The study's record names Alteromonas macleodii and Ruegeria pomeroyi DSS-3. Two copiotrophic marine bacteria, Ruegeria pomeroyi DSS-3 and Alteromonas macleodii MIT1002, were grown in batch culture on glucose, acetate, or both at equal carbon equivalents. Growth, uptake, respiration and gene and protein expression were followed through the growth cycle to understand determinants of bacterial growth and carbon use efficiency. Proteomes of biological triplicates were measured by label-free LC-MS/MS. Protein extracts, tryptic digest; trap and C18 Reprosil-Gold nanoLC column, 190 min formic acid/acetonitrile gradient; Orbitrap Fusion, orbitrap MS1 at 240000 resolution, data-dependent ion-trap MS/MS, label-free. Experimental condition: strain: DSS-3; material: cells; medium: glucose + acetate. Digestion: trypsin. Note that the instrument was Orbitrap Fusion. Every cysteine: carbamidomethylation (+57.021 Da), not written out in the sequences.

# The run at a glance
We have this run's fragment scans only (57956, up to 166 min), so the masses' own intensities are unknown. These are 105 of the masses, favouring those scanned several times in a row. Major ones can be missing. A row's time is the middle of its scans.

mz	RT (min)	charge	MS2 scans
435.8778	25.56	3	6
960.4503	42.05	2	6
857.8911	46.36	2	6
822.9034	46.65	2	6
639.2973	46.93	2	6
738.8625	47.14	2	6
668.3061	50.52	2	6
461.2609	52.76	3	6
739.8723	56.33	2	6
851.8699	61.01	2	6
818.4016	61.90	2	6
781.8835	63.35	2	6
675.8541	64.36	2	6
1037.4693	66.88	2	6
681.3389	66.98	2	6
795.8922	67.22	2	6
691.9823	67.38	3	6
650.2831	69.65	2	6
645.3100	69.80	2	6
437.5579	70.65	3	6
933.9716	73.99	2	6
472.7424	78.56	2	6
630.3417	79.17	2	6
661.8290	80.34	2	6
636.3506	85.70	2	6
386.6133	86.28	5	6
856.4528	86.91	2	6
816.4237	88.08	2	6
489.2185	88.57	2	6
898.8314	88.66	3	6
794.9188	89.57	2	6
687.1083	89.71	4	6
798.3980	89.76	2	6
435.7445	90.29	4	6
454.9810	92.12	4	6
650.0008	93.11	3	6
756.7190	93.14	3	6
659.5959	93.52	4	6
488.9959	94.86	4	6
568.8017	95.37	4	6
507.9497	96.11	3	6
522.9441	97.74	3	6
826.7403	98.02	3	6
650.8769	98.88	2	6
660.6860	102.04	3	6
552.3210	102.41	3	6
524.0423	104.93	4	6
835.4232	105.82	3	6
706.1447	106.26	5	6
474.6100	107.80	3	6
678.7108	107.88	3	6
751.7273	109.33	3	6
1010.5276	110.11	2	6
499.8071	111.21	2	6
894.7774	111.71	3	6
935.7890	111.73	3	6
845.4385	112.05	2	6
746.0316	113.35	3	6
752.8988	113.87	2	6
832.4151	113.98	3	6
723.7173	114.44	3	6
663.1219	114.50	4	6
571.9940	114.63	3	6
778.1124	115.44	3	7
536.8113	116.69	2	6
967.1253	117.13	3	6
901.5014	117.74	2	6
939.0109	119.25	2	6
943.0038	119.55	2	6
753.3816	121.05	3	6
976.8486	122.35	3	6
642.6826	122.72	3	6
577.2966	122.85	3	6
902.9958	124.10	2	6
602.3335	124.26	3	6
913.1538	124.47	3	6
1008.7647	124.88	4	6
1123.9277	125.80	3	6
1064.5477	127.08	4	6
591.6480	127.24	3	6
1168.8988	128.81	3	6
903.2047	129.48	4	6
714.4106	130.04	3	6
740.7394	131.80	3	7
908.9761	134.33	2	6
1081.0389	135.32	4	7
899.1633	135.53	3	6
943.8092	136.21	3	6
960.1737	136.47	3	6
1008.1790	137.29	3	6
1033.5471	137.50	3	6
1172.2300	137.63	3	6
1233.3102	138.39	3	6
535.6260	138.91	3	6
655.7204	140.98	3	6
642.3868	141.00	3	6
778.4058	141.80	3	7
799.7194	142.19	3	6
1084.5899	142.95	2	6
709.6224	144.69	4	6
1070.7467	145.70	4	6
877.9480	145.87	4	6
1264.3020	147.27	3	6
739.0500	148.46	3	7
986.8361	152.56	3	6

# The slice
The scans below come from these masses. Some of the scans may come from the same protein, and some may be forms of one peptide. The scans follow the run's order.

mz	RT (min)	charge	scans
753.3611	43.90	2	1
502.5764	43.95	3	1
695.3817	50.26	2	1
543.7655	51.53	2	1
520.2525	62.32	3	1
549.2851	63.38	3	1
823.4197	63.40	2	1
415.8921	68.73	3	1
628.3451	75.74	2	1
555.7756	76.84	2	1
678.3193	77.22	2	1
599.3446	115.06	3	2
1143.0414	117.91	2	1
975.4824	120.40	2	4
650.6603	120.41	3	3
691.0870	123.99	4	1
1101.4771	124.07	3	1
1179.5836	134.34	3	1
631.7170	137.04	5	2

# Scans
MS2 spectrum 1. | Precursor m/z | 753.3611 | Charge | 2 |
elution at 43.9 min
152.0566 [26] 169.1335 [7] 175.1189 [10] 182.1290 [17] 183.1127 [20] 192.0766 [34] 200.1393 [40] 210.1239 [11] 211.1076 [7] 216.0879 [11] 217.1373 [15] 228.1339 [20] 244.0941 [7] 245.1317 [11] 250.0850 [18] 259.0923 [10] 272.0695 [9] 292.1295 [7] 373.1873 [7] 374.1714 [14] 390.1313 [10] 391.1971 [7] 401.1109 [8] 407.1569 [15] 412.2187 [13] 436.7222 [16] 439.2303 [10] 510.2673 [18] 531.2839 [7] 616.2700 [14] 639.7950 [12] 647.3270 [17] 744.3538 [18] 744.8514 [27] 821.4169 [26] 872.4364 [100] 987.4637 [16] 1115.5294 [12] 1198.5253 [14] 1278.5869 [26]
Ranked matches:
  QVYQDPQHAYTR (prob. 99%)
Protein: Oligopeptide ABC transporter, ATP-binding protein (SPO1213, Q5LU45)
Explained peaks: 175.1189: y1, 439.2303: y3, 510.2673: y4, 647.3270: y5, 872.4364: y7, 436.7222: y7++, 987.4637: y8, 1115.5294: y9, 1278.5869: y10, 639.7950: y10++, 228.1339: b2, 391.1971: b3, 210.1239: b2-H2O, 211.1076: b2-NH3, 373.1873: b3-H2O, 374.1714: b3-NH3, 616.2700: b5-H2O, 200.1393: a2, 744.3538: prec-H2O++, 744.8514: prec-NH3++, 244.0941: int(QD), 292.1295: int(YQ), 407.1569: int(YQD)

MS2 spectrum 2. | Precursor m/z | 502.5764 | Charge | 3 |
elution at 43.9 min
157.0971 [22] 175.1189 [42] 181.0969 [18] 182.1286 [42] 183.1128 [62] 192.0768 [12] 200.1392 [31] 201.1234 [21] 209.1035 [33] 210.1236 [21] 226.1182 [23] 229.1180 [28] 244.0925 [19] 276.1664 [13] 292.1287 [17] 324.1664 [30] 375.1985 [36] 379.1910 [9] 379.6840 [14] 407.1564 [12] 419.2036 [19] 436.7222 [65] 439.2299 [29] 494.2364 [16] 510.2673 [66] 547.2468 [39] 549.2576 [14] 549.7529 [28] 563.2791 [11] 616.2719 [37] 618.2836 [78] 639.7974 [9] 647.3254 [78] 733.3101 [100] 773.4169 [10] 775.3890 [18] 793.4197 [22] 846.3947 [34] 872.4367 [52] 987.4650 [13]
Same neutral mass as scan 1, in a different charge state and at about the same time. The peaks in common include that scan's y1, y3, y4, y5, y7, y7++, y8 and y10++.
Ranked matches:
  QVYQDPQHAYTR (prob. 99%)
Protein: Oligopeptide ABC transporter, ATP-binding protein (SPO1213, Q5LU45)
Explained peaks: 175.1189: y1, 276.1664: y2, 439.2299: y3, 510.2673: y4, 647.3254: y5, 324.1664: y5++, 775.3890: y6, 872.4367: y7, 436.7222: y7++, 987.4650: y8, 494.2364: y8++, 639.7974: y10++, 379.1910: y6-H2O++, 379.6840: y6-NH3++, 549.2576: y9-H2O++, 549.7529: y9-NH3++, 210.1236: b2-H2O, 616.2719: b5-H2O, 200.1392: a2, 209.1035: int(HA), 226.1182: int(PQ), 244.0925: int(QD), 292.1287: int(YQ), 407.1564: int(YQD)
Further peaks fit a co-eluting peptide: GVIDAGDAER (2+, m/z 501.75): 157.0971: b2, 375.1985: y3, 547.2468: y5, 618.2836: y6, 733.3101: y7, 846.3947: y8

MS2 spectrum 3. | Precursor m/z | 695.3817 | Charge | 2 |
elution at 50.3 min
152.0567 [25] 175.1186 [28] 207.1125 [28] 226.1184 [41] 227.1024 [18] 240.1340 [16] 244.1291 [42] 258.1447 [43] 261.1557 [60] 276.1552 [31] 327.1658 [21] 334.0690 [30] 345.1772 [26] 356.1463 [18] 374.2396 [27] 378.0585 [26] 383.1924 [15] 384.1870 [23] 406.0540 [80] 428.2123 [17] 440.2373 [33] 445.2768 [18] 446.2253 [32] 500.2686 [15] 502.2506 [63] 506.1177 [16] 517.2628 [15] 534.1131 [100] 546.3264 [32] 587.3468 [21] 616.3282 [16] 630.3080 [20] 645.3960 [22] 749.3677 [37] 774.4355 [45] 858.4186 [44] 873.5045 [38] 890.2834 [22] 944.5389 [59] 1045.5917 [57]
Ranked matches:
  TDKTAVEVTALNK (prob. 99%)
Protein: Oligopeptide ABC transporter, ATP-binding protein (SPO1213, Q5LU45)
Explained peaks: 261.1557: y2, 374.2396: y3, 445.2768: y4, 546.3264: y5, 645.3960: y6, 774.4355: y7, 873.5045: y8, 944.5389: y9, 1045.5917: y10, 587.3468: y11++, 345.1772: b3, 446.2253: b4, 517.2628: b5, 616.3282: b6, 244.1291: y2-NH3, 327.1658: b3-H2O, 428.2123: b4-H2O

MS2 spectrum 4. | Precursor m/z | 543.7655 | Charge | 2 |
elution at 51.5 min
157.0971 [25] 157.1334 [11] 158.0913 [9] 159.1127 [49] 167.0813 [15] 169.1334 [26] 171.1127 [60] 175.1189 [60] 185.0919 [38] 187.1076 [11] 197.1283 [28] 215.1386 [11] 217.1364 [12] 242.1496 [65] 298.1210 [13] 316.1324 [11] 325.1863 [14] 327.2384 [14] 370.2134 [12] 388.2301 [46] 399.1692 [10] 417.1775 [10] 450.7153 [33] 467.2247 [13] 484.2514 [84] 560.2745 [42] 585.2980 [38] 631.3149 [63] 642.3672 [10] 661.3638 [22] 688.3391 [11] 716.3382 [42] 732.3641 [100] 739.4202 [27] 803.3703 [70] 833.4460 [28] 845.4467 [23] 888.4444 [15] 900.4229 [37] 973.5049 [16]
Ranked matches:
  SVPSMTPPDR (prob. 99%)
Protein: Oligopeptide ABC transporter, ATP-binding protein (SPO1213, Q5LU45)
Explained peaks: 175.1189: y1, 484.2514: y4, 585.2980: y5, 716.3382: y6, 803.3703: y7, 900.4229: y8, 450.7153: y8++, 187.1076: b2, 158.0913: y1-NH3, 467.2247: y4-NH3, 159.1127: a2, 298.1210: int(PSM-H2O), 316.1324: int(PSM), 417.1775: int(PSMT)
Further peaks fit a co-eluting peptide: LGALTAGDAAAR (2+, m/z 543.80): 171.1127: b2, 242.1496: b3, 388.2301: y4, 560.2745: y6, 631.3149: y7, 732.3641: y8, 845.4467: y9, 973.5049: y11

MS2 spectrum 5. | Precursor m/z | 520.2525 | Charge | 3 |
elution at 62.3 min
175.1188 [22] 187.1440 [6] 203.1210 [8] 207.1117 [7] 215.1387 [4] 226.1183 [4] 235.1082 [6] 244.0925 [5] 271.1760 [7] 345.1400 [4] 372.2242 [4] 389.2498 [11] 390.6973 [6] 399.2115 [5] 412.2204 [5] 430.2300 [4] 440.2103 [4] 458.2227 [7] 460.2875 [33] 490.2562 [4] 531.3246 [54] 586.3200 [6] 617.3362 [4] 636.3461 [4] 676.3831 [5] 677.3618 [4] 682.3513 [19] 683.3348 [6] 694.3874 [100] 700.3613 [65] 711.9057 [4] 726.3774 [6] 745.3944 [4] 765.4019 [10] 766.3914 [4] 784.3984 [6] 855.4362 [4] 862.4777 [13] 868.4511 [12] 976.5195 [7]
Ranked matches:
  MVDSFPHQLSGGQR (prob. 90%)
Protein: Oligopeptide ABC transporter, ATP-binding protein (SPO1213, Q5LU45)
Explained peaks: 175.1188: y1, 617.3362: y6, 745.3944: y7, 490.2562: y9++, 399.2115: y4-H2O, 203.1210: a2

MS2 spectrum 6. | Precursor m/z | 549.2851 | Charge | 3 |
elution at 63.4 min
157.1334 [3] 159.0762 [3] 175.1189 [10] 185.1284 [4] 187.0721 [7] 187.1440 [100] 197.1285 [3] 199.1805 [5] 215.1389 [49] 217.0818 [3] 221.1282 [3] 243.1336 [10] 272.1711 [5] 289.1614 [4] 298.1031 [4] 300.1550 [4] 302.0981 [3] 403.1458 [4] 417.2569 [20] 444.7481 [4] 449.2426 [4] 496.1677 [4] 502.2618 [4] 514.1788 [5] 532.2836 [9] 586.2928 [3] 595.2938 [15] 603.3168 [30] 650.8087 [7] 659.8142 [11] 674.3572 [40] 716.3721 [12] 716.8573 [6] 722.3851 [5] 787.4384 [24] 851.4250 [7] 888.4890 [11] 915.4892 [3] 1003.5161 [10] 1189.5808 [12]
Ranked matches:
  TLLEGEDTLAADKNR (prob. 99%)
Protein: Oligopeptide ABC transporter, ATP-binding protein (SPO1213, Q5LU45)
Explained peaks: 175.1189: y1, 289.1614: y2, 417.2569: y3, 532.2836: y4, 603.3168: y5, 674.3572: y6, 787.4384: y7, 888.4890: y8, 444.7481: y8++, 1003.5161: y9, 502.2618: y9++, 1189.5808: y11, 595.2938: y11++, 659.8142: y12++, 215.1389: b2, 586.2928: y5-NH3, 650.8087: y12-H2O++, 197.1285: b2-H2O, 187.1440: a2, 157.1334: int(LA-CO), 159.0762: int(EG-CO), 185.1284: int(LA), 187.0721: int(EG), 217.0818: int(DT), 243.1336: int(LE), 300.1550: int(LEG), 302.0981: int(GED), 403.1458: int(GEDT)

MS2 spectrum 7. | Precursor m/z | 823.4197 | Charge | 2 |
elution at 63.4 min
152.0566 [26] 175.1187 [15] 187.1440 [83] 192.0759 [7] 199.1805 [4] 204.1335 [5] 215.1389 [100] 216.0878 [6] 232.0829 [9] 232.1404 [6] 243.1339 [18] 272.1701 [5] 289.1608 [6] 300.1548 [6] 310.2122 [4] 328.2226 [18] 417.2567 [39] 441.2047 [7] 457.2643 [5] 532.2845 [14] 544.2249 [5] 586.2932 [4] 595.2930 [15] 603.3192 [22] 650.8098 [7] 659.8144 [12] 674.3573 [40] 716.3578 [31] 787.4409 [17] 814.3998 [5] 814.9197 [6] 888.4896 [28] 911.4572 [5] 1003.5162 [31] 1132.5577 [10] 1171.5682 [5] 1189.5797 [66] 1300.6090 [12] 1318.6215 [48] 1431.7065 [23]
The same neutral mass as scan 6, in a different charge state and at about the same time. Shared peaks include that scan's y5, y6, y7, y8, y9, y11, y11++ and y12++.
Ranked matches:
  TLLEGEDTLAADKNR (prob. 99%)
Protein: Oligopeptide ABC transporter, ATP-binding protein (SPO1213, Q5LU45)
Explained peaks: 175.1187: y1, 289.1608: y2, 417.2567: y3, 532.2845: y4, 603.3192: y5, 674.3573: y6, 787.4409: y7, 888.4896: y8, 1003.5162: y9, 1132.5577: y10, 1189.5797: y11, 595.2930: y11++, 1318.6215: y12, 659.8144: y12++, 1431.7065: y13, 716.3578: y13++, 215.1389: b2, 328.2226: b3, 457.2643: b4, 586.2932: y5-NH3, 1171.5682: y11-H2O, 1300.6090: y12-H2O, 650.8098: y12-H2O++, 310.2122: b3-H2O, 187.1440: a2, 243.1339: int(LE), 300.1548: int(LEG)

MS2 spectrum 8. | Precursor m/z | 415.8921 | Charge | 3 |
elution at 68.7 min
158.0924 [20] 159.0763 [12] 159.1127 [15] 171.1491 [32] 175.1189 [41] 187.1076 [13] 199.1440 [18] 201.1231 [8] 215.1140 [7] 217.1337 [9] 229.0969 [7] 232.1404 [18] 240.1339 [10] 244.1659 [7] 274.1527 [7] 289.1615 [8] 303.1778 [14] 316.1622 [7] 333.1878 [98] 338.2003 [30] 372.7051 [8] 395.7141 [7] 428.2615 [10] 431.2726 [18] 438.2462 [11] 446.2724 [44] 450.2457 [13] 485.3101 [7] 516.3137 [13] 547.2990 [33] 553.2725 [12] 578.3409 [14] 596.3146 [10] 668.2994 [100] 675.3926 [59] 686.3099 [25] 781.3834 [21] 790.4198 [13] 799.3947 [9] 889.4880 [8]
Ranked matches:
  EGLRDDLLTGR as its M+1 isotope (prob. 99%)
Protein: Type I restriction-modification system, S subunit (hsdS, Q5LPW5)
Explained peaks: 175.1189: y1, 232.1404: y2, 333.1878: y3, 446.2724: y4, 686.3099: b6, 799.3947: b7, 158.0924: y1-NH3, 215.1140: y2-NH3, 316.1622: y3-NH3, 428.2615: y4-H2O, 438.2462: b4-H2O, 553.2725: b5-H2O, 668.2994: b6-H2O, 781.3834: b7-H2O, 159.0763: a2

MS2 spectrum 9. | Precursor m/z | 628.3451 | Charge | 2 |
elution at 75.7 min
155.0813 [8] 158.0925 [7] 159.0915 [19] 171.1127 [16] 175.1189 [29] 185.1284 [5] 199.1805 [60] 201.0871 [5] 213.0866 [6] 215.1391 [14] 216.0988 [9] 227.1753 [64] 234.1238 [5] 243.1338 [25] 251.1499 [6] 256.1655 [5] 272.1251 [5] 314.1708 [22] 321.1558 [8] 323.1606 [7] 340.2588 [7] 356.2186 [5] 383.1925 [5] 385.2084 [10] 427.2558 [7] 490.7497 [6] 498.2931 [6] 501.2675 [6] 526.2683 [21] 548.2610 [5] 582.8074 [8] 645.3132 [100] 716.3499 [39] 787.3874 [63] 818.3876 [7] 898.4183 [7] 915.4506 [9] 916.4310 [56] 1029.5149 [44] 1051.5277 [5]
Ranked matches:
  LLLEAAPGQGMR (prob. 99%)
Protein: Oligopeptide ABC transporter, ATP-binding protein (SPO1213, Q5LU45)
Explained peaks: 175.1189: y1, 548.2610: y5, 645.3132: y6, 323.1606: y6++, 716.3499: y7, 787.3874: y8, 916.4310: y9, 1029.5149: y10, 227.1753: b2, 340.2588: b3, 158.0925: y1-NH3, 898.4183: y9-H2O, 199.1805: a2, 155.0813: int(PG), 201.0871: int(EA), 215.1391: int(LE-CO), 243.1338: int(LE), 272.1251: int(EAA), 314.1708: int(LEA), 356.2186: int(LLE), 385.2084: int(LEAA), 427.2558: int(LLEA)

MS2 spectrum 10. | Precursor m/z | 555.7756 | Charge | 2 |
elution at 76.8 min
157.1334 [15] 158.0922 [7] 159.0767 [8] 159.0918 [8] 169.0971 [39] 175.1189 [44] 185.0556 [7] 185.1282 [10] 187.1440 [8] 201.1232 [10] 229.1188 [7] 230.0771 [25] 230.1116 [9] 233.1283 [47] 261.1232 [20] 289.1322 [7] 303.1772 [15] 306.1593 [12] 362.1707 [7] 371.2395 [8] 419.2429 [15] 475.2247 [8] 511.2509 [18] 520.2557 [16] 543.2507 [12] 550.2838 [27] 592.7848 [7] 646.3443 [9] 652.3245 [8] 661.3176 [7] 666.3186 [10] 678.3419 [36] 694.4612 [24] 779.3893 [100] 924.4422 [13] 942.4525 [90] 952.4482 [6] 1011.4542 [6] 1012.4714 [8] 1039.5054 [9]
Ranked matches:
  APYTQMLMR (prob. 99%)
Protein: Oligopeptide ABC transporter, ATP-binding protein (SPO1213, Q5LU45)
Explained peaks: 175.1189: y1, 306.1593: y2, 419.2429: y3, 550.2838: y4, 678.3419: y5, 779.3893: y6, 942.4525: y7, 1039.5054: y8, 520.2557: y8++, 169.0971: b2, 158.0922: y1-NH3, 289.1322: y2-NH3, 661.3176: y5-NH3, 924.4422: y7-H2O, 511.2509: y8-H2O++, 543.2507: b5-H2O, 230.1116: int(TQ), 233.1283: int(PY-CO), 261.1232: int(PY), 362.1707: int(PYT)

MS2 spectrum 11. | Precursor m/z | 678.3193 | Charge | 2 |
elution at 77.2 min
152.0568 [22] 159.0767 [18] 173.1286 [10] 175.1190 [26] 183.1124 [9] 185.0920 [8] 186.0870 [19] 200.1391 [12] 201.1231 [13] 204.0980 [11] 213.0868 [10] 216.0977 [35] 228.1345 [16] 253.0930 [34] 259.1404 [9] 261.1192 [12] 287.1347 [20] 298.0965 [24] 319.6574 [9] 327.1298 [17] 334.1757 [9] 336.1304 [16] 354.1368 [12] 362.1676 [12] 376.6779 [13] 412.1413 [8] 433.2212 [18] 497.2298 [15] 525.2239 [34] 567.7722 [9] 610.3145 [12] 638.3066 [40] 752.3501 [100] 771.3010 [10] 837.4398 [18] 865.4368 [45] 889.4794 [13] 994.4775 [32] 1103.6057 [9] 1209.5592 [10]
Ranked matches:
  HCGGLLNIETGGAG (prob. 99%)
Protein: Cation channel family protein (SPO1421, Q5LTJ3)
Explained peaks: 204.0980: y3, 261.1192: y4, 362.1676: y5, 298.0965: b2, 412.1413: b4, 525.2239: b5, 638.3066: b6, 752.3501: b7, 376.6779: b7++, 865.4368: b8, 433.2212: b8++, 994.4775: b9, 1209.5592: b12, 186.0870: y3-H2O, 567.7722: b11-H2O++, 497.2298: a5, 610.3145: a6, 837.4398: a8, 159.0767: int(TG), 200.1391: int(LN-CO), 216.0977: int(TGG), 228.1345: int(LN), 287.1347: int(TGGA)

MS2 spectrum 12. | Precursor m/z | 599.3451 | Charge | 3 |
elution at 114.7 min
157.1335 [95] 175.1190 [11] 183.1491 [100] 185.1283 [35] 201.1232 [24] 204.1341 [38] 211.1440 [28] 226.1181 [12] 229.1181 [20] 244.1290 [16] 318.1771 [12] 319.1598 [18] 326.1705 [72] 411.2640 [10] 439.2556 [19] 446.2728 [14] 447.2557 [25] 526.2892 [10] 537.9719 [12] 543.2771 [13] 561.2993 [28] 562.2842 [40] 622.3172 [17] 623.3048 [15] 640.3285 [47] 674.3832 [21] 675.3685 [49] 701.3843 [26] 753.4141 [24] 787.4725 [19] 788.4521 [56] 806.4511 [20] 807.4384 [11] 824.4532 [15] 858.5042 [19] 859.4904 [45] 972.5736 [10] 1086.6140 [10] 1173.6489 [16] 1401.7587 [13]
Ranked matches: not identified
Part of the spectrum fits: ALPIDLSNLALLDKNGK (3+, m/z 599.02): 185.1283: b2, 204.1341: y2, 318.1771: y3, 446.2728: y4, 561.2993: y5, 674.3832: y6, 787.4725: y7, 824.4532: b8, 858.5042: y8

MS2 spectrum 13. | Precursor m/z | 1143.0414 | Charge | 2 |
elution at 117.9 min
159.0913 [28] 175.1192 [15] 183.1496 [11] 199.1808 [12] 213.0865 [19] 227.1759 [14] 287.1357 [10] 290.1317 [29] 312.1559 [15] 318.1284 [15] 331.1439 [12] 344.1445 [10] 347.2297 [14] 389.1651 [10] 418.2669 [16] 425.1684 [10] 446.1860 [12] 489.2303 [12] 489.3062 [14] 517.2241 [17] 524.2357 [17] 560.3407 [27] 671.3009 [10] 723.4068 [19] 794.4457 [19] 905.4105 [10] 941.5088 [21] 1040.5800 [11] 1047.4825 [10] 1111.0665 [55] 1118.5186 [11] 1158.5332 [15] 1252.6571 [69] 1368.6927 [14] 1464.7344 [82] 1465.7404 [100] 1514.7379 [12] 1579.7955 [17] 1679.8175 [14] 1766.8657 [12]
Ranked matches: not identified
Part of the spectrum fits: WMAGASTNPDPDVFAYAAATVK (2+, m/z 1142.04): 318.1284: b2, 347.2297: y3, 389.1651: b3, 418.2669: y4, 446.1860: b4, 489.3062: y5, 517.2241: b5, 560.3407: y6, 723.4068: y7, 794.4457: y8, 941.5088: y9, 1040.5800: y10, 1252.6571: y12, 1464.7344: y14, 1679.8175: y16, 1766.8657: y17

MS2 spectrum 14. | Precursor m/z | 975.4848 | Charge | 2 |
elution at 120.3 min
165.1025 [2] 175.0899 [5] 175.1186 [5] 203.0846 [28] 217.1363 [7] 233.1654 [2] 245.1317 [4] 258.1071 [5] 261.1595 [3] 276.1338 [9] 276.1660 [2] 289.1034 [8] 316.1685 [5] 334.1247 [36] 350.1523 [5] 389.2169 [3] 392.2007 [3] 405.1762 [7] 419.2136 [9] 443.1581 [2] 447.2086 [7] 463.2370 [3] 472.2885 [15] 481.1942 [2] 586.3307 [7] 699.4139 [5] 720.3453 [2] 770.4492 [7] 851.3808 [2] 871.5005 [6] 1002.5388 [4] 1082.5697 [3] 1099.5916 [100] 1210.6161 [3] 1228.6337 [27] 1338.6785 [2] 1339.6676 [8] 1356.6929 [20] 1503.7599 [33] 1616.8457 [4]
Ranked matches:
  MAMIFQEPMTALNPVTR (prob. 99%)
Protein: Oligopeptide ABC transporter, ATP-binding protein (SPO1213, Q5LU45)
Explained peaks: 175.1186: y1, 276.1660: y2, 472.2885: y4, 586.3307: y5, 699.4139: y6, 770.4492: y7, 871.5005: y8, 1002.5388: y9, 1099.5916: y10, 1228.6337: y11, 1356.6929: y12, 1503.7599: y13, 1616.8457: y14, 203.0846: b2, 334.1247: b3, 447.2086: b4, 851.3808: b7, 1082.5697: y10-NH3, 1210.6161: y11-H2O, 1338.6785: y12-H2O, 1339.6676: y12-NH3, 175.0899: a2, 419.2136: a4, 217.1363: int(MI-CO), 233.1654: int(IF-CO), 245.1317: int(MI), 258.1071: int(QE), 261.1595: int(IF), 276.1338: int(FQ), 316.1685: int(AMI), 389.2169: int(IFQ), 392.2007: int(MIF), 405.1762: int(FQE), 463.2370: int(AMIF)

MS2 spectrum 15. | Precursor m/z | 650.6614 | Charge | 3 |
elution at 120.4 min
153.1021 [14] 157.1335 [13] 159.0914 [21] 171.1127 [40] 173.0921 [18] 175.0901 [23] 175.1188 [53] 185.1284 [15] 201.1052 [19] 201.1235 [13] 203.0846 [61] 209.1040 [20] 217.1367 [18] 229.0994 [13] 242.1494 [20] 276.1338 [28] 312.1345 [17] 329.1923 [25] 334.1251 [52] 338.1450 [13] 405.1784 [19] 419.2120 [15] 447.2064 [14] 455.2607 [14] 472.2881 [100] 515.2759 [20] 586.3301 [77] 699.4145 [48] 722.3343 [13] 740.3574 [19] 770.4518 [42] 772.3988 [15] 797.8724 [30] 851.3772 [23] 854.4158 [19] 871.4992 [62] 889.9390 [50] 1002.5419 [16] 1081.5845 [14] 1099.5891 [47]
Same neutral mass as scan 14, in a different charge state and at about the same time. Shared peaks include scan 14's y1, y4, y5, y6, y7, y8, y9 and y10.
Ranked matches:
  MAMIFQEPMTALNPVTR (prob. 99%)
Protein: Oligopeptide ABC transporter, ATP-binding protein (SPO1213, Q5LU45)
Explained peaks: 175.1188: y1, 472.2881: y4, 586.3301: y5, 699.4145: y6, 770.4518: y7, 871.4992: y8, 1002.5419: y9, 1099.5891: y10, 203.0846: b2, 334.1251: b3, 447.2064: b4, 722.3343: b6, 851.3772: b7, 455.2607: y4-NH3, 1081.5845: y10-H2O, 175.0901: a2, 419.2120: a4, 157.1335: int(AL-CO), 173.0921: int(TA), 185.1284: int(AL), 201.1052: int(PM-CO), 201.1235: int(VT), 229.0994: int(PM), 276.1338: int(FQ), 405.1784: int(FQE)

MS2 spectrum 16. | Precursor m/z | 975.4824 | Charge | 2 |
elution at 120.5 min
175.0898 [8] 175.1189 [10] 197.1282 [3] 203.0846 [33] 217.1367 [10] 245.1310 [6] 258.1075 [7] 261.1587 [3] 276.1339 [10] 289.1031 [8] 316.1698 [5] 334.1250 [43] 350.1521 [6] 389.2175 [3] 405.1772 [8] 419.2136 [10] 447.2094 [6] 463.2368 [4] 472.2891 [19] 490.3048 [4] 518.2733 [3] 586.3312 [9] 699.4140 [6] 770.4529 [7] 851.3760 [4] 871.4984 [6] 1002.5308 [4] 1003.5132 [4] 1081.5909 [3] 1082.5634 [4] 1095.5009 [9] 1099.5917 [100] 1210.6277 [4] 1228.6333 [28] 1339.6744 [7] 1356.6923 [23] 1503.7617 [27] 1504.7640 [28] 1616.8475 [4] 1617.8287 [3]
The same precursor as scan 14 and at about the same time. Shared peaks include scan 14's y7, y8, y9, y10, y11, y12, y13 and y14.
Ranked matches:
  MAMIFQEPMTALNPVTR (prob. 99%)
Protein: Oligopeptide ABC transporter, ATP-binding protein (SPO1213, Q5LU45)
Explained peaks: 175.1189: y1, 472.2891: y4, 586.3312: y5, 699.4140: y6, 770.4529: y7, 871.4984: y8, 1002.5308: y9, 1099.5917: y10, 1228.6333: y11, 1356.6923: y12, 1503.7617: y13, 1616.8475: y14, 203.0846: b2, 334.1250: b3, 447.2094: b4, 851.3760: b7, 1081.5909: y10-H2O, 1082.5634: y10-NH3, 1210.6277: y11-H2O, 1339.6744: y12-NH3, 175.0898: a2, 419.2136: a4, 197.1282: int(PV), 217.1367: int(MI-CO), 245.1310: int(MI), 258.1075: int(QE), 261.1587: int(IF), 276.1339: int(FQ), 316.1698: int(AMI), 389.2175: int(IFQ), 405.1772: int(FQE), 463.2368: int(AMIF), 1504.7640: y13 iso1

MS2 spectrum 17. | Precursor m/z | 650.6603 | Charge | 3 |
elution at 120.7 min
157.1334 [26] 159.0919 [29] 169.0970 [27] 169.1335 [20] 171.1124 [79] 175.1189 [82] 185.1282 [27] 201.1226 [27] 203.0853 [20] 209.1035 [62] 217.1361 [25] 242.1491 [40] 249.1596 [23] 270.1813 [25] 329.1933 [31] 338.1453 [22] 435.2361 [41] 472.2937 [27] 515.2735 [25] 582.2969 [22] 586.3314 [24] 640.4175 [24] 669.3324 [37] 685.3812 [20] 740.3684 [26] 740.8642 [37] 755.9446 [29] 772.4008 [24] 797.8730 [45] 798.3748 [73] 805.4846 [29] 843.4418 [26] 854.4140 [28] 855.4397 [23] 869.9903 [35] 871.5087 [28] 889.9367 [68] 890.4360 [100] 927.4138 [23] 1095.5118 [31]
The same precursor as scan 15 and at about the same time. Shared peaks include that scan's b2, y1, y4, y5 and y8.
Ranked matches:
  MAMIFQEPMTALNPVTR (prob. 90%)
Protein: Oligopeptide ABC transporter, ATP-binding protein (SPO1213, Q5LU45)
Explained peaks: 175.1189: y1, 472.2937: y4, 586.3314: y5, 871.5087: y8, 203.0853: b2
Further peaks fit a co-eluting peptide: GVLMQVLDPAEESFPYR (3+, m/z 650.99): 270.1813: b3, 435.2361: y3, 669.3324: y5, 798.3748: y6, 1095.5118: y9

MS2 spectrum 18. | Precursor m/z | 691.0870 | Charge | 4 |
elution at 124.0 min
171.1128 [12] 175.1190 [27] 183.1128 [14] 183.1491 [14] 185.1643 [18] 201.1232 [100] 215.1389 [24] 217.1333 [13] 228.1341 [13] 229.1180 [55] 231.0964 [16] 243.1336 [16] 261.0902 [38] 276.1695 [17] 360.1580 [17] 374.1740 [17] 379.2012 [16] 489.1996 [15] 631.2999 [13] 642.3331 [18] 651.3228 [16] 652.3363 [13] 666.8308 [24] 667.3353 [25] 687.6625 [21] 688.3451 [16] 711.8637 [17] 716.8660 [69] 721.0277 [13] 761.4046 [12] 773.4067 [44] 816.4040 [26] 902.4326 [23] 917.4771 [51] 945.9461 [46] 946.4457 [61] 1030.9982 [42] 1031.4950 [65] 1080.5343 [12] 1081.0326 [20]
Ranked matches:
  DLMELVGLSGDALDRYPHQFSGGQR (prob. 90%)
Protein: Oligopeptide ABC transporter, ATP-binding protein (SPO1213, Q5LU45)
Explained peaks: 175.1190: y1, 651.3228: y6, 666.8308: y11++, 816.4040: y14++, 902.4326: y16++, 945.9461: y17++, 1030.9982: y19++, 687.6625: y19+++, 1080.5343: y20++, 229.1180: b2, 360.1580: b3, 489.1996: b4, 201.1232: a2, 374.1740: int(LME), 667.3353: y11++ iso1, 946.4457: y17++ iso1, 1031.4950: y19++ iso1, 1081.0326: y20++ iso1

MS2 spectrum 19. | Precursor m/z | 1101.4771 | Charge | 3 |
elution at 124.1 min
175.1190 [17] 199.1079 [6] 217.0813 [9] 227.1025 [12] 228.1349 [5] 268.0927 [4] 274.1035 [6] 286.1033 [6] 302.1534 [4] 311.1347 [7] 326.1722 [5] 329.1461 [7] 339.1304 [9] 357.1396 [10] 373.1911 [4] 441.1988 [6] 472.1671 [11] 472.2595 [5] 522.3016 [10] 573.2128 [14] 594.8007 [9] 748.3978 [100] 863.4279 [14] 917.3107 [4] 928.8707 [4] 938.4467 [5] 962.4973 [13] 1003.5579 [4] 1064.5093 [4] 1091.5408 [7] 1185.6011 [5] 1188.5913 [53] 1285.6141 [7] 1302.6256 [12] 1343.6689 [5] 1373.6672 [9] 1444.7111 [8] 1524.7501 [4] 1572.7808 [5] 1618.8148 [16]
Ranked matches: no reliable match

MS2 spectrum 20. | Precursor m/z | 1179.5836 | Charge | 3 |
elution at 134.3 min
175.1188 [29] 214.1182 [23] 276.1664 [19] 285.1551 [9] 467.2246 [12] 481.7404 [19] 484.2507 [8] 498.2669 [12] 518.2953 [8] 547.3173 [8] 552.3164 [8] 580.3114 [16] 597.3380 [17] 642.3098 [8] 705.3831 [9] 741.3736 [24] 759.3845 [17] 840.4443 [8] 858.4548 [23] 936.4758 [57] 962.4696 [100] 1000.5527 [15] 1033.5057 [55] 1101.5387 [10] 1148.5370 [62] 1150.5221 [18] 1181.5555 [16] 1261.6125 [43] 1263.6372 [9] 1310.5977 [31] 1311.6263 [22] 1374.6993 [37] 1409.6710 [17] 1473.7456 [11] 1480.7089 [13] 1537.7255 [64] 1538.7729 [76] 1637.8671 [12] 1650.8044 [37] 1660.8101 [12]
Ranked matches: none found

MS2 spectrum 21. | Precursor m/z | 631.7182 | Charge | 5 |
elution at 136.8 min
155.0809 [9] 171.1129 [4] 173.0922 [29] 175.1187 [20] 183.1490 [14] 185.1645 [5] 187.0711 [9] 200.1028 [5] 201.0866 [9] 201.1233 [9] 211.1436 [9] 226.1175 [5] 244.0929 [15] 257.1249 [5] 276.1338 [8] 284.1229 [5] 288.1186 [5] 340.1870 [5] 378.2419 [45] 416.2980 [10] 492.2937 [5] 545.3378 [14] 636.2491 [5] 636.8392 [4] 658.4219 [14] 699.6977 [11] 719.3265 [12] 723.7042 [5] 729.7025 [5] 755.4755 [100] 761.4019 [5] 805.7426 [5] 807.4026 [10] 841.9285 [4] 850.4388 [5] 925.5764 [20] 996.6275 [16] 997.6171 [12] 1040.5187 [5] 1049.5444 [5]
Ranked matches: unidentified

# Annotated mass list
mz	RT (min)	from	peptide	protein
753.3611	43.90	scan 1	QVYQDPQHAYTR	Oligopeptide ABC transporter, ATP-binding protein (Q5LU45)
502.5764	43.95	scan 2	QVYQDPQHAYTR	Oligopeptide ABC transporter, ATP-binding protein (Q5LU45)
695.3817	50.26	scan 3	TDKTAVEVTALNK	Oligopeptide ABC transporter, ATP-binding protein (Q5LU45)
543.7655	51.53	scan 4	SVPSMTPPDR	Oligopeptide ABC transporter, ATP-binding protein (Q5LU45)
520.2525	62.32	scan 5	MVDSFPHQLSGGQR	Oligopeptide ABC transporter, ATP-binding protein (Q5LU45)
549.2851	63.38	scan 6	TLLEGEDTLAADKNR	Oligopeptide ABC transporter, ATP-binding protein (Q5LU45)
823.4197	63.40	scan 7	TLLEGEDTLAADKNR	Oligopeptide ABC transporter, ATP-binding protein (Q5LU45)
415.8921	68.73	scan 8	EGLRDDLLTGR as its M+1 isotope	hsdS
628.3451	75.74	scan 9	LLLEAAPGQGMR	Oligopeptide ABC transporter, ATP-binding protein (Q5LU45)
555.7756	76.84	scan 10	APYTQMLMR	Oligopeptide ABC transporter, ATP-binding protein (Q5LU45)
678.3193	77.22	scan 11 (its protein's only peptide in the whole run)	HCGGLLNIETGGAG	Cation channel family protein (Q5LTJ3) (rests on one peptide)
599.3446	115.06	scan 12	unlabelled	-
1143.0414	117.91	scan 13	unlabelled	-
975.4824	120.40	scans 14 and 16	MAMIFQEPMTALNPVTR	Oligopeptide ABC transporter, ATP-binding protein (Q5LU45)
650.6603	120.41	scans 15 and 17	MAMIFQEPMTALNPVTR	Oligopeptide ABC transporter, ATP-binding protein (Q5LU45)
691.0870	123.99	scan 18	DLMELVGLSGDALDRYPHQFSGGQR	Oligopeptide ABC transporter, ATP-binding protein (Q5LU45)
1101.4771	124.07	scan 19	unlabelled	-
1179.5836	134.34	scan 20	unlabelled	-
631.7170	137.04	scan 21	unlabelled	-

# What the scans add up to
- Scans 1, 2, 3, 4, 5, 6, 7, 9, 10, 14, 15, 16, 17 and 18: 9 peptides of Oligopeptide ABC transporter, ATP-binding protein (SPO1213, Q5LU45). These scans cover residues 81-95, 104-120, 159-172, 260-278, 282-294, 415-439 and 520-543 of its 556 residues.